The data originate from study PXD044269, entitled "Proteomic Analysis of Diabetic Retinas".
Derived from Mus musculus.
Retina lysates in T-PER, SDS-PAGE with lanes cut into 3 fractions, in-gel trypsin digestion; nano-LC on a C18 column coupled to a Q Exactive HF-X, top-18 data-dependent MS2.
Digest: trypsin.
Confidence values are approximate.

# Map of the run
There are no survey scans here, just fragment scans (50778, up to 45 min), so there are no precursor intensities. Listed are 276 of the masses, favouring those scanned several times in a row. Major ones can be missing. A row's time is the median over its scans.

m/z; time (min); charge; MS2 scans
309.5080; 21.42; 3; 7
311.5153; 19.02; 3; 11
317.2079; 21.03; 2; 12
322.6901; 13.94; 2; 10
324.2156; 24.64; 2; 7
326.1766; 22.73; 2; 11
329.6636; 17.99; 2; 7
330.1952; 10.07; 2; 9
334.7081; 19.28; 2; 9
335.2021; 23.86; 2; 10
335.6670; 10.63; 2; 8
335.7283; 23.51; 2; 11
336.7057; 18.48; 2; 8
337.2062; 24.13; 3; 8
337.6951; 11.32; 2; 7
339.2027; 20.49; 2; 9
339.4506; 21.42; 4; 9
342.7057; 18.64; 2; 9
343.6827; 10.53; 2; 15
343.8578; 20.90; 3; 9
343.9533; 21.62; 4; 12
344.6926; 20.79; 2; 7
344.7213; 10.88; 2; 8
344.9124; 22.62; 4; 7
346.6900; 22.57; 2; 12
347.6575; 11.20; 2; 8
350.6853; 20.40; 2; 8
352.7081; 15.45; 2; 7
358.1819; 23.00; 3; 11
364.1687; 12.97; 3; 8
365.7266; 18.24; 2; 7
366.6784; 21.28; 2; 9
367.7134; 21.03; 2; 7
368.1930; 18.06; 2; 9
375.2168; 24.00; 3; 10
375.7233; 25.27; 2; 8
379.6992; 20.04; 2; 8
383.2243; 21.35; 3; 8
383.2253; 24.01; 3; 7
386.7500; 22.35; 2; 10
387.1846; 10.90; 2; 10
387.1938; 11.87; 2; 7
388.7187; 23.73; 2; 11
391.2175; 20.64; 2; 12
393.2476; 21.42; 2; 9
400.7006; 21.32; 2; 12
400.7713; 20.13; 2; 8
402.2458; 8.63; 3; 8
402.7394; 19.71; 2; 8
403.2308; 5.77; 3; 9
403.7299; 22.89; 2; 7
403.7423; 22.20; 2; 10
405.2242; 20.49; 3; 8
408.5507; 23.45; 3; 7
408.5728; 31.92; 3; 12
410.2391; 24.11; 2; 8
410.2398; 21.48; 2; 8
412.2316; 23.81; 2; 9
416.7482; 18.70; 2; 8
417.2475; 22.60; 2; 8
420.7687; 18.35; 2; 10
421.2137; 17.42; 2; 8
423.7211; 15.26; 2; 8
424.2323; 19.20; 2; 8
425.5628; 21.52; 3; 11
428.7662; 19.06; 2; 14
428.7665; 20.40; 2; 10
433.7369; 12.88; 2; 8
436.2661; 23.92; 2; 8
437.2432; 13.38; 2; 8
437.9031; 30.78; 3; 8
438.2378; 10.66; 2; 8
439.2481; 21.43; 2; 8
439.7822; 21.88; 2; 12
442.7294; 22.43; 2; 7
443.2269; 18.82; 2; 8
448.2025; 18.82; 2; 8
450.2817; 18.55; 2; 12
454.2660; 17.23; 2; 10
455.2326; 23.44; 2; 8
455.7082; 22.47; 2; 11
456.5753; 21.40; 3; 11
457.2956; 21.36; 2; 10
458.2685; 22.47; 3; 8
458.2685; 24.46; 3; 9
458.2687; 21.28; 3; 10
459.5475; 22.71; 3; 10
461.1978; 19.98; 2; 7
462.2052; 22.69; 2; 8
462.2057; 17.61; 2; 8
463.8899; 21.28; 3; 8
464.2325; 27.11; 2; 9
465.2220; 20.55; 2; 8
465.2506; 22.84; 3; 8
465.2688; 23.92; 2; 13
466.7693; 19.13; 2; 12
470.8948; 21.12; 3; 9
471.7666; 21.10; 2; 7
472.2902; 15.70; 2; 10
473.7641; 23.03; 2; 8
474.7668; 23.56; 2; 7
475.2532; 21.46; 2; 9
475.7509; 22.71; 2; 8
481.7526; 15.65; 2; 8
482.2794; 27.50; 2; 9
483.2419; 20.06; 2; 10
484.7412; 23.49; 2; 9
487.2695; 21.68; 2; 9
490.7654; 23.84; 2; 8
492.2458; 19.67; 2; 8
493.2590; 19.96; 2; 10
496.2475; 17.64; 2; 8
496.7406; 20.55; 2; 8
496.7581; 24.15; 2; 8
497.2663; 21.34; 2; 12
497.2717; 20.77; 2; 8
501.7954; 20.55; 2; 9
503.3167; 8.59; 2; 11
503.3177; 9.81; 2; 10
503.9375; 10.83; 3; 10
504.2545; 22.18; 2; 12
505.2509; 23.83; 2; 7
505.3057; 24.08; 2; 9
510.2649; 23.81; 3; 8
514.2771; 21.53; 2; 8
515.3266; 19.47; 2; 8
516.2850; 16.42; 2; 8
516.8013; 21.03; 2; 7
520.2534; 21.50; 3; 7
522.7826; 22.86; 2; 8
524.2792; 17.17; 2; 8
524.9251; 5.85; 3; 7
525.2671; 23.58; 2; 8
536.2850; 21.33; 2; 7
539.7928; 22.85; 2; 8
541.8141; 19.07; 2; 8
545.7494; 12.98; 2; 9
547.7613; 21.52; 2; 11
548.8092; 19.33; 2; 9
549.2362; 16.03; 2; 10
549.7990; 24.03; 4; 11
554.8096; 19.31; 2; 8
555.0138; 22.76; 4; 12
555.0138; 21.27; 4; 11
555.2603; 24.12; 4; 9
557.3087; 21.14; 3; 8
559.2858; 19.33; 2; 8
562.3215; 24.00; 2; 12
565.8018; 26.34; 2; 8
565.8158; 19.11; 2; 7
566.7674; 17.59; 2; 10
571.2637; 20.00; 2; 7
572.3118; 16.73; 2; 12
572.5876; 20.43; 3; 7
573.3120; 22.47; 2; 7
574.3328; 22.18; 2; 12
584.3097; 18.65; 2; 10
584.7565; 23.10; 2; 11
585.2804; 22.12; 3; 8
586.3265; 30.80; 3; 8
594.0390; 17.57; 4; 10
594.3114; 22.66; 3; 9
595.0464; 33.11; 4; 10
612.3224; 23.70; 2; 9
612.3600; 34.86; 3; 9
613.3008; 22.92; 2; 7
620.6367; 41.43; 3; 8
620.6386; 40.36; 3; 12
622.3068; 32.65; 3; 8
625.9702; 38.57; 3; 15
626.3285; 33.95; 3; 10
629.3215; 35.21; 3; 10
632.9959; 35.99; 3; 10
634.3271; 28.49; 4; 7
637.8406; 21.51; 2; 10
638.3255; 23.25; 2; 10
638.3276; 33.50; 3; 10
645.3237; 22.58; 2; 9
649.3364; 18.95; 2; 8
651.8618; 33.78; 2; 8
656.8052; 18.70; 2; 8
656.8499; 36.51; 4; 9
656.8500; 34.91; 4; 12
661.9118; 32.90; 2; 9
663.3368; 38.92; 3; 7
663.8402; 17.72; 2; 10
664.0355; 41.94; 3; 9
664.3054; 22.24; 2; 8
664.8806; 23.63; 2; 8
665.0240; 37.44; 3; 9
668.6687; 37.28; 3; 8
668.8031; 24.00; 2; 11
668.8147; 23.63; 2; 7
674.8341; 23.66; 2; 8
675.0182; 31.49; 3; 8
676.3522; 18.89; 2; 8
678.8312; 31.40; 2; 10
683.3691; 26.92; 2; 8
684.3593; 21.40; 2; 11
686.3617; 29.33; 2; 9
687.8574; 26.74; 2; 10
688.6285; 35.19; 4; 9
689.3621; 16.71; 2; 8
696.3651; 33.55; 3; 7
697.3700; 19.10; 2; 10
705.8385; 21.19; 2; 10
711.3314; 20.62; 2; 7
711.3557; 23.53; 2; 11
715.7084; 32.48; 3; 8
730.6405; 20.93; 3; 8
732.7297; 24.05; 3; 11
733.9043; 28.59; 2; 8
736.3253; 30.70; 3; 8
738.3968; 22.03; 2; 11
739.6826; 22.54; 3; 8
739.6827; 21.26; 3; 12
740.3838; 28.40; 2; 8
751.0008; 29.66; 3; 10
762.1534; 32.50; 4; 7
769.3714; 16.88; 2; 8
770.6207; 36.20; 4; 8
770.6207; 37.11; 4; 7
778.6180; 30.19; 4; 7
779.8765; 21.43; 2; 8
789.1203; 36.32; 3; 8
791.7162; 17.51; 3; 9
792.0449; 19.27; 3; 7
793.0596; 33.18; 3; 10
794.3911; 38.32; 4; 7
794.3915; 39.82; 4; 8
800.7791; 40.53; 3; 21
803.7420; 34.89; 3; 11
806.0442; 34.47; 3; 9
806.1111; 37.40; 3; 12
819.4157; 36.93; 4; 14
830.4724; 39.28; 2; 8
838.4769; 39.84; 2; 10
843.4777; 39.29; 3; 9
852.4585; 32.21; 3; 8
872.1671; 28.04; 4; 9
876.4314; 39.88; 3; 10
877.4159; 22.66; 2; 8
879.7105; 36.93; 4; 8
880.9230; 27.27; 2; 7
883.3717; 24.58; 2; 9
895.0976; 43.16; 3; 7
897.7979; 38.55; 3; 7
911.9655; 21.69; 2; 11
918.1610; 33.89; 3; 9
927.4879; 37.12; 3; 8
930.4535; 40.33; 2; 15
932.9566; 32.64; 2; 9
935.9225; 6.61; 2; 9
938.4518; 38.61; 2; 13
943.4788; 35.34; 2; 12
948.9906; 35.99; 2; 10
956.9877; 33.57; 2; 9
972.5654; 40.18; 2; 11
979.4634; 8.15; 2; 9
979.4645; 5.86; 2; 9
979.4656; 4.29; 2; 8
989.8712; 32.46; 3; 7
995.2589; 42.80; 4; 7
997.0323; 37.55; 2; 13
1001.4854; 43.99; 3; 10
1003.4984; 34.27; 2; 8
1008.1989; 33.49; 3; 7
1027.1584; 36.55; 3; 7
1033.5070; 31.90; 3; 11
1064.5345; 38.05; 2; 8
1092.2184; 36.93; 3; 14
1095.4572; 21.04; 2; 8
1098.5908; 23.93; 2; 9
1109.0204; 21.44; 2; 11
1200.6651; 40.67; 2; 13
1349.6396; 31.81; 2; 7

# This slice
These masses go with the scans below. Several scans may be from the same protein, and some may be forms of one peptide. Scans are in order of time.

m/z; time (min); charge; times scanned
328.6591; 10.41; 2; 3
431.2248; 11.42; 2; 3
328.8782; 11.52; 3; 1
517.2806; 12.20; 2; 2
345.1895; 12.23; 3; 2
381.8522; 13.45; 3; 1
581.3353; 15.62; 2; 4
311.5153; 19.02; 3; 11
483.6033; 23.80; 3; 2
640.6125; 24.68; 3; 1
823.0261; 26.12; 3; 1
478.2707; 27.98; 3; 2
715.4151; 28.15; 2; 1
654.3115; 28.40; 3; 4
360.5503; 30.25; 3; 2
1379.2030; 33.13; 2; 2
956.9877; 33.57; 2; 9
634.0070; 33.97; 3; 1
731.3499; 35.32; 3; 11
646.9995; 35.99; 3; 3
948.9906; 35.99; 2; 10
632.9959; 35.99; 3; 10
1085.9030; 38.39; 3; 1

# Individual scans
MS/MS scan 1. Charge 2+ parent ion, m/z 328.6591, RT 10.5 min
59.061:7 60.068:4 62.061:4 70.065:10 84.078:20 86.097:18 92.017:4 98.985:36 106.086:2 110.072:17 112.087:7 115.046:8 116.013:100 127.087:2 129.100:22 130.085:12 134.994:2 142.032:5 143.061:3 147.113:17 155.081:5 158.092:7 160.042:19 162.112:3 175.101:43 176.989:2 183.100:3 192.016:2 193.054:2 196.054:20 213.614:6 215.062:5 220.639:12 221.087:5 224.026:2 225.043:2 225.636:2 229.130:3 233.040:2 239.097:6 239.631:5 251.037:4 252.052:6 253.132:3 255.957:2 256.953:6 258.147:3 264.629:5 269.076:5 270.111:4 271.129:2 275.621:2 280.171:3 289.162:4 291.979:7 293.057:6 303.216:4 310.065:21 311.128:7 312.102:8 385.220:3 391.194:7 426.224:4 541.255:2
Sequence: no peptide assigned

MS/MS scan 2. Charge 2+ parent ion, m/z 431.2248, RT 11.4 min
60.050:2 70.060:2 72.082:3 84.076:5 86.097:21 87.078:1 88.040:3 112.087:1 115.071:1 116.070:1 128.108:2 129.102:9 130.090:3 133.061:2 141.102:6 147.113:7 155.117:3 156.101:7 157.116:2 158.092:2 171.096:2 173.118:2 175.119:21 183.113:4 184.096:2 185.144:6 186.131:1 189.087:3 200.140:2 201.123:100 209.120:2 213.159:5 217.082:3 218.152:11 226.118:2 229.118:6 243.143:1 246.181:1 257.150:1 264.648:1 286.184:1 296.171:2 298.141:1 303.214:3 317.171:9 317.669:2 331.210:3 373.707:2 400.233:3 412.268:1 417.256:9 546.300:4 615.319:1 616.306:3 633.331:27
Sequence: DISENKR
Conf.: 95%
Other possibilities: n/a
Source protein: Heat shock cognate 71 kDa protein (Hspa8, P63017)
Interpreted peaks: 175.12: y1 | 303.21: y2 | 417.26: y3 | 546.30: y4 | 633.33: y5 | 317.17: y5²⁺ | 373.71: y6²⁺ | 229.12: b2 | 158.09: y1-NH3 | 286.18: y2-NH3 | 400.23: y3-NH3 | 264.65: y4-H2O²⁺ | 615.32: y5-H2O | 616.31: y5-NH3 | 298.14: b3-H2O | 88.04: a1 | 201.12: a2 | 189.09: int SE-CO | 217.08: int SE | 243.14: int NK | 86.10: immonium L/I | 112.09: immonium R-NH3

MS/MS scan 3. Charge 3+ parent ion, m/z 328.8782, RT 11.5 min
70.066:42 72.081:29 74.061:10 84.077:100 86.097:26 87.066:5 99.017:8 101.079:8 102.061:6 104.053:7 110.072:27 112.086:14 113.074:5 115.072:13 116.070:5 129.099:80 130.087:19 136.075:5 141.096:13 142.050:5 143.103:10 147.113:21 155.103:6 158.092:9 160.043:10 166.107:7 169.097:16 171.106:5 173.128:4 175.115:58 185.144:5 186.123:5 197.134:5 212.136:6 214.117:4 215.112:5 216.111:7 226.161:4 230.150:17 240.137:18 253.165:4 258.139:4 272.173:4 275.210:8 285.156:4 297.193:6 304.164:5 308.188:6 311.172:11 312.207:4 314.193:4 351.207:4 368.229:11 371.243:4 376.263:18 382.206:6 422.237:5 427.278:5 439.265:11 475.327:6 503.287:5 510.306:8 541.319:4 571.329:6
Sequence: KPAAAAVTKK
Conf.: 99%
Other possibilities: n/a
Source protein: Histone H1.2 (H1-2, P15864)
Interpreted peaks: 147.11: y1 | 74.06: y1²⁺ | 275.21: y2 | 376.26: y3 | 475.33: y4 | 230.15: y7³⁺ | 297.19: b3 | 368.23: b4 | 439.27: b5 | 510.31: b6 | 130.09: y1-NH3 | 351.21: b4-NH3 | 422.24: b5-NH3 | 240.14: int PAA | 285.16: int AAAA | 311.17: int PAAA | 70.07: immonium P | 72.08: immonium V

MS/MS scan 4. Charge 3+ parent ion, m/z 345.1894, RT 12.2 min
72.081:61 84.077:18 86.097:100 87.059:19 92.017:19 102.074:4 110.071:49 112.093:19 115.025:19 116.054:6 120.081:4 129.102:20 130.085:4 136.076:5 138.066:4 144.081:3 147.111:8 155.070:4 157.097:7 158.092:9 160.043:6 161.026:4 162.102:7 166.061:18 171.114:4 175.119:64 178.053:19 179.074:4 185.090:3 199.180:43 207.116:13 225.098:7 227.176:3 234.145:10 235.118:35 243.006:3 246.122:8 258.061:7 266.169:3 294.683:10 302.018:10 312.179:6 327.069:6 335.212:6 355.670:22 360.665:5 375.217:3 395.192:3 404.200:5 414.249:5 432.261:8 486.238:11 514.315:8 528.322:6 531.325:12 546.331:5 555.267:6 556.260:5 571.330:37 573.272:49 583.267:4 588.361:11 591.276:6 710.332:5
Sequence: LIPHSSSHR
Conf.: 99%
Other possibilities: n/a
Source protein: Gamma-crystallin E (Cryge, Q03740)
Interpreted peaks: 175.12: y1 | 312.18: y2 | 486.24: y4 | 573.27: y5 | 710.33: y6 | 355.67: y6²⁺ | 404.20: y7²⁺ | 227.18: b2 | 158.09: y1-NH3 | 555.27: y5-H2O | 395.19: y7-H2O²⁺ | 199.18: a2 | 225.10: int HS | 235.12: int PH | 86.10: immonium L/I | 110.07: immonium H

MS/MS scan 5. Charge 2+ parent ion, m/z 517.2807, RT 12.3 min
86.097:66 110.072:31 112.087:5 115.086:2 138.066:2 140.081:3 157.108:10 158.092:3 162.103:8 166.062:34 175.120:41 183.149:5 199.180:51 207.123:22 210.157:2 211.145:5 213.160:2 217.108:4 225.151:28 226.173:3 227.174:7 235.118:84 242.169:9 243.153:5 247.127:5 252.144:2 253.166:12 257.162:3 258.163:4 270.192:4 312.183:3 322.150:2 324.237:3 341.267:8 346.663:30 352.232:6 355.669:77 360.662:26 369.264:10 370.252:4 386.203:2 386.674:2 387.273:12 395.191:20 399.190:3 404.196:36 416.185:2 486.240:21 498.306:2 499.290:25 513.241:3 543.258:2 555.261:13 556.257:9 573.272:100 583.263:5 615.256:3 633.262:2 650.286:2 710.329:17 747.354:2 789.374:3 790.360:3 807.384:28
Same neutral mass as scan 4, in a different charge state and at about the same time. Recurring here: scan 4's b2, y1, y2, y4, y5, y6, y6²⁺ and y7²⁺.
Sequence: LIPHSSSHR
Conf.: 99%
Other possibilities: n/a
Source protein: Gamma-crystallin E (Cryge, Q03740)
Interpreted peaks: 175.12: y1 | 312.18: y2 | 486.24: y4 | 573.27: y5 | 710.33: y6 | 355.67: y6²⁺ | 807.38: y7 | 404.20: y7²⁺ | 227.17: b2 | 157.11: y1-H2O | 158.09: y1-NH3 | 555.26: y5-H2O | 346.66: y6-H2O²⁺ | 789.37: y7-H2O | 790.36: y7-NH3 | 395.19: y7-H2O²⁺ | 199.18: a2 | 183.15: int IP-CO | 207.12: int PH-CO | 211.15: int IP | 235.12: int PH | 322.15: int PHS | 86.10: immonium L/I | 110.07: immonium H | 112.09: immonium R-NH3

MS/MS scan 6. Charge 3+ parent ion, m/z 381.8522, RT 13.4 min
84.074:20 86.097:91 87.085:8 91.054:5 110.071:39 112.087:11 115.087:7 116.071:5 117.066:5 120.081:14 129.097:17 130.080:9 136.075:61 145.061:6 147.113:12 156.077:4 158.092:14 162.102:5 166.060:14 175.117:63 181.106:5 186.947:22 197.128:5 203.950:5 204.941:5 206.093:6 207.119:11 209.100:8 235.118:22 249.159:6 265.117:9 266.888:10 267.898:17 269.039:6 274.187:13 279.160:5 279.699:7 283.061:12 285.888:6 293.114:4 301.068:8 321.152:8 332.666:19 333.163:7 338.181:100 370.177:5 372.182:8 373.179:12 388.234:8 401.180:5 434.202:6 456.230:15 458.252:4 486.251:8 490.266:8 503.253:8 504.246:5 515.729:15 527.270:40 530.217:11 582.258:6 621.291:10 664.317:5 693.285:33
Sequence: IYEREDYR
Conf.: 98%
Other possibilities: n/a
Source protein: Gamma-crystallin E (Cryge, Q03740) (or a close relative)
Interpreted peaks: 175.12: y1 | 338.18: y2 | 582.26: y4 | 434.20: y6²⁺ | 515.73: y7²⁺ | 158.09: y1-NH3 | 321.15: y2-NH3 | 249.16: a2 | 530.22: int ERED | 86.10: immonium L/I | 112.09: immonium R-NH3 | 136.08: immonium Y

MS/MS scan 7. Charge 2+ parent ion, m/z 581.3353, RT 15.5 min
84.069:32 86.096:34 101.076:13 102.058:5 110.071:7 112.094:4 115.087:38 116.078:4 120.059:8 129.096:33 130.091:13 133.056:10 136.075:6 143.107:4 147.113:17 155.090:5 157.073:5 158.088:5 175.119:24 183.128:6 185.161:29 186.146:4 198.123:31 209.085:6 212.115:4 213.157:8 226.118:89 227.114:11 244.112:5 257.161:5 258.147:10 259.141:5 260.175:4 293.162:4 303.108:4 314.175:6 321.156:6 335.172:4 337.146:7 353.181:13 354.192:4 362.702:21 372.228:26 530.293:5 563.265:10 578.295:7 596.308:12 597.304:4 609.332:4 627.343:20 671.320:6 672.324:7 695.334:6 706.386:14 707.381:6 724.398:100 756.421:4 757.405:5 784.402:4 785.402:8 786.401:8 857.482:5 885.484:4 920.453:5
Sequence: VLPQPPGTPQK
Conf.: 99%
Other possibilities: n/a
Source protein: Cyclic nucleotide-gated channel beta-1 (Cngb1, E1AZ71)
Interpreted peaks: 147.11: y1 | 372.23: y3 | 530.29: y5 | 627.34: y6 | 314.18: y6²⁺ | 724.40: y7 | 362.70: y7²⁺ | 213.16: b2 | 257.16: y2-H2O | 258.15: y2-NH3 | 609.33: y6-H2O | 706.39: y7-H2O | 707.38: y7-NH3 | 354.19: y7-NH3²⁺ | 185.16: a2 | 353.18: int PPGT | 578.30: int PQPPGT | 86.10: immonium L/I

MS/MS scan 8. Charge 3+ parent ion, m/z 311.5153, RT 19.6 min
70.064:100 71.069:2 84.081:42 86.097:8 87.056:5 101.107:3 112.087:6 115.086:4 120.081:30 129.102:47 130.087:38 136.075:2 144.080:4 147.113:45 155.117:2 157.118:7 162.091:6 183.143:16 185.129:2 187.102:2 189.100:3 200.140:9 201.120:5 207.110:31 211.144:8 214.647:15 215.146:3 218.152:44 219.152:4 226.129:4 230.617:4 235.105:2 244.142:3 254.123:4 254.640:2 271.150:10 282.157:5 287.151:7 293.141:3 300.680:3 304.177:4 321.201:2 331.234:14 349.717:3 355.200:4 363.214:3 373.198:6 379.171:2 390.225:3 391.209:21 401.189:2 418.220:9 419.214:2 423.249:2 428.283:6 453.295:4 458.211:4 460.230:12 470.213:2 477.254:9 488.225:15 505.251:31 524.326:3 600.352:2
Sequence: SFRNPLAK
Conf.: 99%
Other possibilities: n/a
Source protein: Alpha-enolase (Eno1, P17182)
Interpreted peaks: 147.11: y1 | 218.15: y2 | 331.23: y3 | 428.28: y4 | 214.65: y4²⁺ | 349.72: y6²⁺ | 423.25: y7²⁺ | 235.11: b2 | 391.21: b3 | 505.25: b4 | 129.10: y1-H2O | 130.09: y1-NH3 | 200.14: y2-H2O | 201.12: y2-NH3 | 373.20: b3-H2O | 187.10: b3-H2O²⁺ | 488.23: b4-NH3 | 293.14: b5-NH3²⁺ | 207.11: a2 | 363.21: a3 | 477.25: a4 | 185.13: int LA | 211.14: int PL | 271.15: int RN | 304.18: int FR | 418.22: int FRN | 70.06: immonium P | 84.08: immonium K-NH3 | 86.10: immonium L/I | 87.06: immonium N | 101.11: immonium K | 112.09: immonium R-NH3 | 120.08: immonium F | 215.15: y4²⁺ 13C

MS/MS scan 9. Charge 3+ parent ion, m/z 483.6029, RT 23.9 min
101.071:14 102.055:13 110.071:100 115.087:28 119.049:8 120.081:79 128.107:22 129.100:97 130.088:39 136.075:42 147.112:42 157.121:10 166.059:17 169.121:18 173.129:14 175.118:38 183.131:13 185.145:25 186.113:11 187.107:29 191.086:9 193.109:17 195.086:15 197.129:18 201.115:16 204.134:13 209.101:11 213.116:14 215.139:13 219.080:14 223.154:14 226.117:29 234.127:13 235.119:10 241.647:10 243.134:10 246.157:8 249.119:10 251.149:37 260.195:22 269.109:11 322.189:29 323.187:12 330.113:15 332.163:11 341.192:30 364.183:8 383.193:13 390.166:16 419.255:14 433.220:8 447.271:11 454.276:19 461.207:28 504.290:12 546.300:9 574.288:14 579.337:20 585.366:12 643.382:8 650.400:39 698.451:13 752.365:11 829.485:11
Sequence: LEM(+15.99)ALPQPVLHGK
Conf.: 99%
Other possibilities: n/a
Source protein: Cyclic nucleotide-gated channel beta-1 (Cngb1, E1AZ71)
Interpreted peaks: 147.11: y1 | 204.13: y2 | 341.19: y3 | 454.28: y4 | 650.40: y6 | 243.13: b2 | 390.17: b3 | 461.21: b4 | 574.29: b5 | 130.09: y1-NH3 | 187.11: y2-NH3 | 215.14: a2 | 332.16: int M(+15.99)AL | 447.27: int PVLH | 504.29: int PVLHG | 101.07: immonium Q | 102.06: immonium E | 110.07: immonium H

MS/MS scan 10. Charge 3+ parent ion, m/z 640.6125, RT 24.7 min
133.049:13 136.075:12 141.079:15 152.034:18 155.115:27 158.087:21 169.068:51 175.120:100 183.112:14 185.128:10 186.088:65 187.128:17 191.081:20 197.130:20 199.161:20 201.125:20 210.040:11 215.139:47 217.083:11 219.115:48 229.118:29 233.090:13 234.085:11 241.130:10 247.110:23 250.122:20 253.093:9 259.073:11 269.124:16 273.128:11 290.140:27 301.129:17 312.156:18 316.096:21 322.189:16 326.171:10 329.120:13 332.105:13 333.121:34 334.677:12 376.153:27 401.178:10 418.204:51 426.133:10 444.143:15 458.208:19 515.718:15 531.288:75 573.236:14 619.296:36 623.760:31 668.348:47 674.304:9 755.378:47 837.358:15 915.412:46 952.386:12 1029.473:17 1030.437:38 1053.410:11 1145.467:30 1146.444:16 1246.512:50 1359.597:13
Sequence: GQM(+15.99)VEITDDC(+57.02)SHLQDR
Conf.: 99%
Other possibilities: n/a
Source protein: Gamma-crystallin E (Cryge, Q03740) (or a close relative)
Interpreted peaks: 175.12: y1 | 418.20: y3 | 531.29: y4 | 668.35: y5 | 334.68: y5²⁺ | 755.38: y6 | 915.41: y7 | 458.21: y7²⁺ | 1030.44: y8 | 515.72: y8²⁺ | 1145.47: y9 | 573.24: y9²⁺ | 1246.51: y10 | 623.76: y10²⁺ | 1359.60: y11 | 186.09: b2 | 333.12: b3 | 401.18: y3-NH3 | 269.12: b3-CH4SO | 316.10: b3-NH3 | 197.13: int IT-H2O | 201.13: int VE-CO | 215.14: int IT | 217.08: int TD | 219.12: int M(+15.99)V-CO | 229.12: int VE | 247.11: int M(+15.99)V | 376.15: int M(+15.99)VE

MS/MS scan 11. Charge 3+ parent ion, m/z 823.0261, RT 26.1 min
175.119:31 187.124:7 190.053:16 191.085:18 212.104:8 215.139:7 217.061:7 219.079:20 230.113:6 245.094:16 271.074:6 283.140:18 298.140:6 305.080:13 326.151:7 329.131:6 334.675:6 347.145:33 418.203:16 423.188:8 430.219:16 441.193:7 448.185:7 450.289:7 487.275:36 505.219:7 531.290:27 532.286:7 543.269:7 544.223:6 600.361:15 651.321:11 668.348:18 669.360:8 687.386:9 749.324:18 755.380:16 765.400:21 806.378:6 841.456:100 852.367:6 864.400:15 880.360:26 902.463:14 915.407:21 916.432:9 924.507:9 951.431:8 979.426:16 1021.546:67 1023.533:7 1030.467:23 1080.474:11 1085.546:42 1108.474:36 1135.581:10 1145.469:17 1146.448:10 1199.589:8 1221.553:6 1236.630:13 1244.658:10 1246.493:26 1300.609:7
Compared with scan 10, this peptide measures about 547.24 Da heavier. Shared peaks include scan 10's y3, y4, y5, y5²⁺, y6, y7, y9 and y10. Moved by the same mass: that scan's b3 to 880.36 (b7 here).
Sequence: EDYRGQMVEITDDC(+57.02)SHLQDR
Conf.: 99%
Other possibilities: n/a
Source protein: Gamma-crystallin E (Cryge, Q03740) (or a close relative)
Interpreted peaks: 175.12: y1 | 418.20: y3 | 531.29: y4 | 668.35: y5 | 334.68: y5²⁺ | 755.38: y6 | 915.41: y7 | 1145.47: y9 | 1246.49: y10 | 1030.47: y17²⁺ | 749.32: b6 | 880.36: b7 | 979.43: b8 | 1108.47: b9 | 1221.55: b10 | 651.32: y5-NH3 | 1080.47: b18-H2O²⁺ | 852.37: a7 | 951.43: a8
Probably mixed in: M(+15.99)AQTNPM(+15.99)PGSLGPWK [z=2] - 219.08: b2 | 448.19: b4 | 687.39: y6 | 841.46: y8 | 1085.55: y10 | 1199.59: y11

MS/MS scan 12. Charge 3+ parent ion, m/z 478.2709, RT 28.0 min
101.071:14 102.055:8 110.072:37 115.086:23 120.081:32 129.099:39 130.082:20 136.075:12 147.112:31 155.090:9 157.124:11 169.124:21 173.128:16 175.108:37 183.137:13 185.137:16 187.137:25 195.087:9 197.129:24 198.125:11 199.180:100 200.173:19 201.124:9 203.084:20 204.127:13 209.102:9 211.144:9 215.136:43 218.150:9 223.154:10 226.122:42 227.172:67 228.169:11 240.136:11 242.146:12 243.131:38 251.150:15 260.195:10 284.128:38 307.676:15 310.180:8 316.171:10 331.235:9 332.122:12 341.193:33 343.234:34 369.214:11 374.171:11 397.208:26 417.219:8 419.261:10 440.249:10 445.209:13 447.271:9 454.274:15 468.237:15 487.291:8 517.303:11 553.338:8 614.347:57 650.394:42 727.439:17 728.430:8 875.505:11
Relative to scan 9, this peptide measures about 16.00 Da lighter. The peaks in common include that scan's b2, y1, y3, y4 and y6. Moved by the same mass: scan 9's b3 to 374.17, b4 to 445.21.
Sequence: LEMALPQPVLHGK
Conf.: 99%
Other possibilities: n/a
Source protein: Cyclic nucleotide-gated channel beta-1 (Cngb1, E1AZ71)
Interpreted peaks: 147.11: y1 | 341.19: y3 | 454.27: y4 | 553.34: y5 | 650.39: y6 | 875.51: y8 | 243.13: b2 | 374.17: b3 | 445.21: b4 | 215.14: a2 | 447.27: int PVLH | 101.07: immonium Q | 102.06: immonium E | 110.07: immonium H

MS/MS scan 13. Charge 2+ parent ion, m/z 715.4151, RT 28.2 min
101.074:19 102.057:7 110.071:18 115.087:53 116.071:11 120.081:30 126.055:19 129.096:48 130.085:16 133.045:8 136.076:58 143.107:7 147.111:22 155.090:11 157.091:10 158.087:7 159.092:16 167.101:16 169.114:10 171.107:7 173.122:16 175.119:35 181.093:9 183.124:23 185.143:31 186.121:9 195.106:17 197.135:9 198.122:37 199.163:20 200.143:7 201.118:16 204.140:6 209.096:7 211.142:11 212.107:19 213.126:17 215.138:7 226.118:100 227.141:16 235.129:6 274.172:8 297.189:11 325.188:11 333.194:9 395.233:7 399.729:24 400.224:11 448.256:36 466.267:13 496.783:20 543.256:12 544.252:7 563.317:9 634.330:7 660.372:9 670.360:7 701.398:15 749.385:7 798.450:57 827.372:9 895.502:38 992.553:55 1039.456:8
Sequence: VLPQPPPPSLAWK
Conf.: 99%
Other possibilities: n/a
Source protein: Cyclic nucleotide-gated channel beta-1 (Cngb1, E1AZ71)
Interpreted peaks: 147.11: y1 | 333.19: y2 | 701.40: y6 | 798.45: y7 | 399.73: y7²⁺ | 895.50: y8 | 448.26: y8²⁺ | 992.55: y9 | 496.78: y9²⁺ | 130.09: y1-NH3 | 466.27: int PPSLA | 563.32: int PPPSLA | 159.09: immonium W

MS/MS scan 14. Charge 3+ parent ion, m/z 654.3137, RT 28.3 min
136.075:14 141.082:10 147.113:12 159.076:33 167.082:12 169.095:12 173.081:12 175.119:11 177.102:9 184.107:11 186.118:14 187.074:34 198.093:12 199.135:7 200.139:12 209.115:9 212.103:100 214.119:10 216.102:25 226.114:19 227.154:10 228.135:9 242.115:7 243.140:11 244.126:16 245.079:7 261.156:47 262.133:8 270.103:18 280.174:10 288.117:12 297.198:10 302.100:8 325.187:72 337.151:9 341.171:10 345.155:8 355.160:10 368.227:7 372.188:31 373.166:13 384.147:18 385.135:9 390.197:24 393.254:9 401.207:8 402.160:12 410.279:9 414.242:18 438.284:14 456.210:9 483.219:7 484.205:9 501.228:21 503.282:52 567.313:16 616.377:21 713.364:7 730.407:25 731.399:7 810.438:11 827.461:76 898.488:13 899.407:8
Sequence: DATNVGDEGGFAPNILENK
Conf.: 99%
Other possibilities: n/a
Source protein: Alpha-enolase (Eno1, P17182)
Interpreted peaks: 147.11: y1 | 261.16: y2 | 390.20: y3 | 503.28: y4 | 730.41: y6 | 827.46: y7 | 898.49: y8 | 187.07: b2 | 288.12: b3 | 402.16: b4 | 501.23: b5 | 244.13: y2-NH3 | 372.19: y3-H2O | 373.17: y3-NH3 | 243.14: y4-H2O²⁺ | 810.44: y7-NH3 | 270.10: b3-H2O | 384.15: b4-H2O | 385.14: b4-NH3 | 483.22: b5-H2O | 484.21: b5-NH3 | 159.08: a2 | 169.10: int AP | 184.11: int PN-CO | 200.14: int NI-CO | 212.10: int PN | 214.12: int NV | 228.14: int NI | 245.08: int DE | 302.10: int GDE | 325.19: int PNI | 567.31: int PNILE

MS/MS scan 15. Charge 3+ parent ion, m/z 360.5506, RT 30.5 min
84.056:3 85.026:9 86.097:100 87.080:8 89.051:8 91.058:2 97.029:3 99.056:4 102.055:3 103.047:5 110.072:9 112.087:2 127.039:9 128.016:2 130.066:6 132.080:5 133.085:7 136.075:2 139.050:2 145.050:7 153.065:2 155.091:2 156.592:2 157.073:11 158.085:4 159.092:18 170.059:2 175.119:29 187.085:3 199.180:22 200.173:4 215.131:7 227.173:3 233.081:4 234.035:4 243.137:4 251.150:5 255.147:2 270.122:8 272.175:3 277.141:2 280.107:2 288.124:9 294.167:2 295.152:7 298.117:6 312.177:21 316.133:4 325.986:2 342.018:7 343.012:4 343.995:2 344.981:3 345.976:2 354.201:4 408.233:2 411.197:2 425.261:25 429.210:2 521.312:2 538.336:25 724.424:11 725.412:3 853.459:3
Sequence: LIEWLLHR
Conf.: 99%
Other possibilities: n/a
Source protein: Cyclic nucleotide-gated channel beta-1 (Cngb1, E1AZ71)
Interpreted peaks: 175.12: y1 | 312.18: y2 | 156.59: y2²⁺ | 425.26: y3 | 724.42: y5 | 853.46: y6 | 227.17: b2 | 294.17: y2-H2O | 295.15: y2-NH3 | 408.23: y3-NH3 | 521.31: y4-NH3 | 354.20: y5-NH3²⁺ | 199.18: a2 | 251.15: int LH | 429.21: int IEW | 86.10: immonium L/I | 102.06: immonium E | 110.07: immonium H | 112.09: immonium R-NH3 | 159.09: immonium W

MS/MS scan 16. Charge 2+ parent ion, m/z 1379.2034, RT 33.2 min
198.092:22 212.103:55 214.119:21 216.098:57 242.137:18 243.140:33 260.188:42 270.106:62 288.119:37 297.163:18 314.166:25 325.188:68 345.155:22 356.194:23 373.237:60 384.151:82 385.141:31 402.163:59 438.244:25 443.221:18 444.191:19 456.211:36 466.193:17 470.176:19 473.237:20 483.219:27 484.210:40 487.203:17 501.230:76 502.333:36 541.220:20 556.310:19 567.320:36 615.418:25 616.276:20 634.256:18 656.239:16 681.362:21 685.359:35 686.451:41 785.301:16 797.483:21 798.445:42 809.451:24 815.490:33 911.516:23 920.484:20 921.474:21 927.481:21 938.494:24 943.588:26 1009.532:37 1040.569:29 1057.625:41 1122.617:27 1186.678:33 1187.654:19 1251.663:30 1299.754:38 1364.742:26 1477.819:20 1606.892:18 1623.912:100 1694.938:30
Compared with scan 14, this peptide measures about 796.47 Da heavier. Recurring here: that scan's b3, b4 and b5. Moved by the same mass: that scan's y1 to 943.59 (y8 here), y2 to 1057.63 (y9 here), y3 to 1186.68 (y10 here), y4 to 1299.75 (y11 here), y7 to 1623.91 (y14 here).
Sequence: DATNVGDEGGFAPNILENKEALELLK
Conf.: 99%
Other possibilities: n/a
Source protein: Alpha-enolase (Eno1, P17182)
Interpreted peaks: 502.33: y4 | 615.42: y5 | 686.45: y6 | 815.49: y7 | 943.59: y8 | 1057.63: y9 | 1186.68: y10 | 1299.75: y11 | 1623.91: y14 | 1694.94: y15 | 288.12: b3 | 402.16: b4 | 501.23: b5 | 797.48: y7-H2O | 798.45: y7-NH3 | 1606.89: y14-NH3 | 270.11: b3-H2O | 384.15: b4-H2O | 385.14: b4-NH3 | 483.22: b5-H2O | 484.21: b5-NH3 | 541.22: b6-NH3 | 785.30: b8-NH3 | 473.24: a5 | 212.10: int PN | 214.12: int NV | 216.10: int TN | 325.19: int PNI | 681.36: int PNILEN

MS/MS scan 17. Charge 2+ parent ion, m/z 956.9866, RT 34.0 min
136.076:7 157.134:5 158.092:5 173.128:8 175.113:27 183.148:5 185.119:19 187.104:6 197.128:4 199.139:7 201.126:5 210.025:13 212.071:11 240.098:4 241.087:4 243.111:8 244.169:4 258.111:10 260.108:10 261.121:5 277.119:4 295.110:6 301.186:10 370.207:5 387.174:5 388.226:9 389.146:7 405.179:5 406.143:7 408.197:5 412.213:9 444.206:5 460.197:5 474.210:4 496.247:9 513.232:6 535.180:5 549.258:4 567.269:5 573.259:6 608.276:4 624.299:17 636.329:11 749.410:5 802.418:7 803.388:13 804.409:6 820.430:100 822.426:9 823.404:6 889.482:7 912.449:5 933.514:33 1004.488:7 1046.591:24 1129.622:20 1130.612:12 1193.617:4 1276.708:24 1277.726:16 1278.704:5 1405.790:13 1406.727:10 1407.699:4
Sequence: LAMQEFM(+15.99)ILPVGASSFR
Conf.: 90%
Other possibilities: n/a
Source protein: Alpha-enolase (Eno1, P17182)
Interpreted peaks: 496.25: y4 | 624.30: y6 | 820.43: y8 | 933.51: y9 | 1046.59: y10 | 1193.62: y11 | 573.26: b5 | 158.09: y1-NH3 | 802.42: y8-H2O | 803.39: y8-NH3 | 1129.62: y11-CH4SO | 157.13: a2 | 389.15: int MQE | 412.21: int PVGAS

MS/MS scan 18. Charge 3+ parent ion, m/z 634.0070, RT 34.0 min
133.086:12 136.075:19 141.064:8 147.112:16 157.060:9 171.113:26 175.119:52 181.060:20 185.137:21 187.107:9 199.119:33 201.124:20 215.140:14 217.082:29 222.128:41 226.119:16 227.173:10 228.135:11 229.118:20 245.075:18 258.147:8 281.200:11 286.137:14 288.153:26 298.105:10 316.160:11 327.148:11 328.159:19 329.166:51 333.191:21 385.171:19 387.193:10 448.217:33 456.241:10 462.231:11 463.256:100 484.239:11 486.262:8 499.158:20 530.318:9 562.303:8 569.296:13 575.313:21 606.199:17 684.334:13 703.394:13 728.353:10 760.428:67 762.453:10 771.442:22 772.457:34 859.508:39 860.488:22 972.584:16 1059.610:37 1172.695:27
Sequence: DEPTGEVLSLVGKLEGTR
Conf.: 99%
Other possibilities: n/a
Source protein: U5 small nuclear ribonucleoprotein 200 kDa helicase (Snrnp200, Q6P4T2)
Interpreted peaks: 175.12: y1 | 333.19: y3 | 462.23: y4 | 575.31: y5 | 760.43: y7 | 859.51: y8 | 972.58: y9 | 1059.61: y10 | 530.32: y10²⁺ | 1172.70: y11 | 245.08: b2 | 316.16: y3-NH3 | 771.44: y15-NH3²⁺ | 217.08: a2 | 286.14: int GEV | 385.17: int EPTG | 484.24: int PTGEV

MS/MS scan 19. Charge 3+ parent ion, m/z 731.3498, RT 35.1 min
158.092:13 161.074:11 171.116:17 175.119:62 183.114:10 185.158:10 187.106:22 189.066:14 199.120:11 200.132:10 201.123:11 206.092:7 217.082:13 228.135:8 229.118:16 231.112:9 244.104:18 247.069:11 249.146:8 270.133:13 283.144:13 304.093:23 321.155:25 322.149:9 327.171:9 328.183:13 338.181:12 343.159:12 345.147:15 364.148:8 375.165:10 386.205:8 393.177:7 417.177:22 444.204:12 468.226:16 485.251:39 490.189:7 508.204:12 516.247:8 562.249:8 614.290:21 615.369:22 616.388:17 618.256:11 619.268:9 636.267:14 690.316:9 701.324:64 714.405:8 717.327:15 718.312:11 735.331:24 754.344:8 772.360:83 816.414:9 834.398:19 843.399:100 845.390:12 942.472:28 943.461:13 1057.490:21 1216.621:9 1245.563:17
Sequence: AGYTDQVVIGMDVAASEFYR
Conf.: 99%
Other possibilities: n/a
Source protein: Alpha-enolase (Eno1, P17182)
Interpreted peaks: 175.12: y1 | 338.18: y2 | 485.25: y3 | 614.29: y4 | 701.32: y5 | 772.36: y6 | 843.40: y7 | 942.47: y8 | 1057.49: y9 | 1245.56: y11 | 393.18: b4 | 508.20: b5 | 636.27: b6 | 735.33: b7 | 834.40: b8 | 158.09: y1-NH3 | 321.16: y2-NH3 | 468.23: y3-NH3 | 754.34: y6-H2O | 375.17: b4-H2O | 490.19: b5-H2O | 618.26: b6-H2O | 717.33: b7-H2O | 718.31: b7-NH3 | 217.08: int TD | 228.14: int QV | 343.16: int DQV | 364.15: int SEF | 417.18: int IGMD

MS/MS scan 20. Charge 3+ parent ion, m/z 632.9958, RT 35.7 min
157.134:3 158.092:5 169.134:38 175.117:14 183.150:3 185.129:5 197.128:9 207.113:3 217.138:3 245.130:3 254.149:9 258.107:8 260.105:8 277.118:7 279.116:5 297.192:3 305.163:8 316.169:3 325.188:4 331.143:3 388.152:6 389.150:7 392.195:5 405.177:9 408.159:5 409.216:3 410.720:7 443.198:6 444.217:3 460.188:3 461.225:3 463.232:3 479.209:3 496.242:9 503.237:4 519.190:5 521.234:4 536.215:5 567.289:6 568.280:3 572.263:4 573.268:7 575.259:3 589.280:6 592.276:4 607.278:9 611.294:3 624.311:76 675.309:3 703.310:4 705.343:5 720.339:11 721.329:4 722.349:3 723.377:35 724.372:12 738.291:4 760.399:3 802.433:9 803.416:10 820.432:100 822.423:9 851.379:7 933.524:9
Relative to scan 17, this peptide measures about 15.99 Da lighter. Recurring here: scan 17's b5, y6, y8 and y9.
Sequence: LAMQEFMILPVGASSFR
Conf.: 99%
Other possibilities: n/a
Source protein: Alpha-enolase (Eno1, P17182)
Interpreted peaks: 175.12: y1 | 409.22: y3 | 567.29: y5 | 624.31: y6 | 723.38: y7 | 820.43: y8 | 410.72: y8²⁺ | 933.52: y9 | 185.13: b2 | 316.17: b3 | 573.27: b5 | 720.34: b6 | 851.38: b7 | 158.09: y1-NH3 | 305.16: y2-NH3 | 392.20: y3-NH3 | 607.28: y6-NH3 | 703.31: b6-NH3 | 157.13: a2 | 169.13: int PV-CO | 197.13: int PV | 217.14: int MI-CO | 245.13: int MI | 254.15: int PVG | 258.11: int QE | 260.11: int MQ | 277.12: int EF | 279.12: int FM | 325.19: int PVGA | 331.14: int AMQ | 389.15: int MQE | 405.18: int QEF | 408.16: int EFM | 460.19: int AMQE | 536.22: int MQEF

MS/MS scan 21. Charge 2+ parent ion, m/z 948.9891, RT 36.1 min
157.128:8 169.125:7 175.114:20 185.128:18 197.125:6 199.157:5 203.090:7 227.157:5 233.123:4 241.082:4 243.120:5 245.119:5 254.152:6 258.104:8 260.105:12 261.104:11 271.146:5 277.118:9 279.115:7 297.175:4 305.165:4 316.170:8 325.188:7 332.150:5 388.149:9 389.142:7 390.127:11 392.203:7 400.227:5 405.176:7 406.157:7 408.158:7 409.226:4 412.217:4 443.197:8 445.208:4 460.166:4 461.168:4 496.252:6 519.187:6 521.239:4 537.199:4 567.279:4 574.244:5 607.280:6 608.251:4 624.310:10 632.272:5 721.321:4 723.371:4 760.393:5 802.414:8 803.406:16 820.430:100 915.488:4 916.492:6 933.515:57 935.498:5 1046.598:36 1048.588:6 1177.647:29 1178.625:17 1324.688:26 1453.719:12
Same neutral mass as scan 20, at another charge and at about the same time. Shared peaks include scan 20's b2, b3, y3, y5, y6, y7, y8 and y9.
Sequence: LAMQEFMILPVGASSFR
Conf.: 99%
Other possibilities: n/a
Source protein: Alpha-enolase (Eno1, P17182)
Interpreted peaks: 409.23: y3 | 496.25: y4 | 567.28: y5 | 624.31: y6 | 723.37: y7 | 820.43: y8 | 933.52: y9 | 1046.60: y10 | 1177.65: y11 | 1324.69: y12 | 185.13: b2 | 316.17: b3 | 305.17: y2-NH3 | 607.28: y6-NH3 | 802.41: y8-H2O | 803.41: y8-NH3 | 915.49: y9-H2O | 916.49: y9-NH3 | 254.15: int PVG | 260.11: int MQ | 277.12: int EF | 279.12: int FM | 325.19: int PVGA | 392.20: int FMI | 405.18: int QEF | 408.16: int EFM | 412.22: int PVGAS | 521.24: int EFMI

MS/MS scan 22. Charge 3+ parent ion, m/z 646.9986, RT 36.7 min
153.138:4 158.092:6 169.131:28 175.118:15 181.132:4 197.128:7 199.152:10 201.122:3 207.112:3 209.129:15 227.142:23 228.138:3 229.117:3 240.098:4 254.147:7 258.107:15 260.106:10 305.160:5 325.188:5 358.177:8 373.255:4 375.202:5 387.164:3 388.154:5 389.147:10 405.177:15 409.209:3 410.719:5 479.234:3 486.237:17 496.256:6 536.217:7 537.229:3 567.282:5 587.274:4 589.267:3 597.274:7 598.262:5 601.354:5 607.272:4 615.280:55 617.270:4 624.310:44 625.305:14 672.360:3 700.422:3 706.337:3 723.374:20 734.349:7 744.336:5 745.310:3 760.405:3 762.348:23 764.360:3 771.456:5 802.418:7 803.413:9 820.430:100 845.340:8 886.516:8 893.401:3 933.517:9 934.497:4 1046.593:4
Against scan 20, this peptide measures about 42.01 Da heavier. Shared peaks include that scan's y1, y5, y6, y7, y8, y8²⁺ and y9. Shifted by that mass: that scan's b2 to 227.14, b3 to 358.18, b5 to 615.28, b6 to 762.35, b7 to 893.40.
Sequence: (+42.01)-LAMQEFMILPVGASSFR
Conf.: 90%
Other possibilities: n/a
Source protein: Alpha-enolase (Eno1, P17182)
Interpreted peaks: 175.12: y1 | 496.26: y4 | 567.28: y5 | 624.31: y6 | 723.37: y7 | 820.43: y8 | 410.72: y8²⁺ | 933.52: y9 | 1046.59: y10 | 227.14: b2 | 358.18: b3 | 486.24: b4 | 615.28: b5 | 762.35: b6 | 893.40: b7 | 158.09: y1-NH3 | 305.16: y2-NH3 | 607.27: y6-NH3 | 802.42: y8-H2O | 803.41: y8-NH3 | 209.13: b2-H2O | 597.27: b5-H2O | 598.26: b5-NH3 | 744.34: b6-H2O | 745.31: b6-NH3 | 734.35: a6 | 197.13: int PV | 240.10: int QE-H2O | 254.15: int PVG | 258.11: int QE | 260.11: int MQ | 325.19: int PVGA | 387.16: int QEF-H2O | 389.15: int MQE | 405.18: int QEF | 536.22: int MQEF

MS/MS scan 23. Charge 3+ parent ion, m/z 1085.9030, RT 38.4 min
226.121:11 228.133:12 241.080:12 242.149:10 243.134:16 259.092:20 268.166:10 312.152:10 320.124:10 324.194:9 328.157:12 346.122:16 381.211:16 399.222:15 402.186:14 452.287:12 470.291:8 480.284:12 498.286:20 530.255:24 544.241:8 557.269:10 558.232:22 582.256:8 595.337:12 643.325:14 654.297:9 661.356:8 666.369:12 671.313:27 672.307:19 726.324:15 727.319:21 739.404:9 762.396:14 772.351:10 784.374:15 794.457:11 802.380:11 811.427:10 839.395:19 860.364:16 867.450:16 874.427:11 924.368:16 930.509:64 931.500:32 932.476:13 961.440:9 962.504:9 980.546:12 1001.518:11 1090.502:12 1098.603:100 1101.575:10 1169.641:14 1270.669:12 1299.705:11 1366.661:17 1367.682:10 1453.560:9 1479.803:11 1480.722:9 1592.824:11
Sequence: ELVGVLQQLGFDISEEEVTAPAPATC(+57.02)QILK
Conf.: 90%
Other possibilities: n/a
Source protein: Phospholysine phosphohistidine inorganic pyrophosphate phosphatase (Lhpp, Q9D7I5)
Interpreted peaks: 930.51: y8 | 1098.60: y10 | 1169.64: y11 | 1270.67: y12 | 243.13: b2 | 399.22: b4 | 498.29: b5 | 1299.71: b12 | 324.19: b3-H2O | 381.21: b4-H2O | 480.28: b5-H2O | 320.12: int GFD | 346.12: int SEE | 558.23: int PATC(+57.02)Q

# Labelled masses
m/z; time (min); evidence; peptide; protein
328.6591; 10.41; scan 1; unlabelled; -
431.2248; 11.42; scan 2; DISENKR; Hspa8
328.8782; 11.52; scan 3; KPAAAAVTKK; H1-2
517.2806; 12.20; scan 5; LIPHSSSHR; Cryge
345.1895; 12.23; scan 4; LIPHSSSHR; Cryge
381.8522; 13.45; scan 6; IYEREDYR; Cryge (or a close relative)
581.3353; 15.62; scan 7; VLPQPPGTPQK; Cngb1
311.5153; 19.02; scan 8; SFRNPLAK; Eno1
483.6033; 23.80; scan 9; LEM(+15.99)ALPQPVLHGK; Cngb1
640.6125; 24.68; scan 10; GQM(+15.99)VEITDDC(+57.02)SHLQDR; Cryge (or a close relative)
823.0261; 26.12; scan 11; EDYRGQMVEITDDC(+57.02)SHLQDR; Cryge (or a close relative)
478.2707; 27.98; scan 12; LEMALPQPVLHGK; Cngb1
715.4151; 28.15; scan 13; VLPQPPPPSLAWK; Cngb1
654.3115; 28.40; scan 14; DATNVGDEGGFAPNILENK; Eno1
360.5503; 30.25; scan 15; LIEWLLHR; Cngb1
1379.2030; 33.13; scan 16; DATNVGDEGGFAPNILENKEALELLK; Eno1
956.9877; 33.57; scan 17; LAMQEFM(+15.99)ILPVGASSFR; Eno1
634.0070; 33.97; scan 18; DEPTGEVLSLVGKLEGTR; Snrnp200
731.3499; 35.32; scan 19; AGYTDQVVIGMDVAASEFYR; Eno1
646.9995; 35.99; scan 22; (+42.01)-LAMQEFMILPVGASSFR; Eno1
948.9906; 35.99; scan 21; LAMQEFMILPVGASSFR; Eno1
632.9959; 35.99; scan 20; LAMQEFMILPVGASSFR; Eno1
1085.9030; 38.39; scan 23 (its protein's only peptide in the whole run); ELVGVLQQLGFDISEEEVTAPAPATC(+57.02)QILK; Lhpp (rests on one peptide)

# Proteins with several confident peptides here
- Scans 4, 5, 6, 10 and 11: 4 peptides of Gamma-crystallin E (Cryge, Q03740). These scans cover residues 81-89 and 92-115 of its 174 residues. 3 of the peptides could also come from a close relative.
- Scans 7, 9, 12, 13 and 15: 4 peptides of Cyclic nucleotide-gated channel beta-1 (Cngb1, E1AZ71). These scans cover residues 8-18, 209-221 and 282-302 of its 1325 residues.
- Scans 8, 14, 16, 17, 19, 20, 21 and 22: 5 peptides of Alpha-enolase (Eno1, P17182). These scans cover residues 163-179, 203-228, 234-253 and 427-434 of its 434 residues.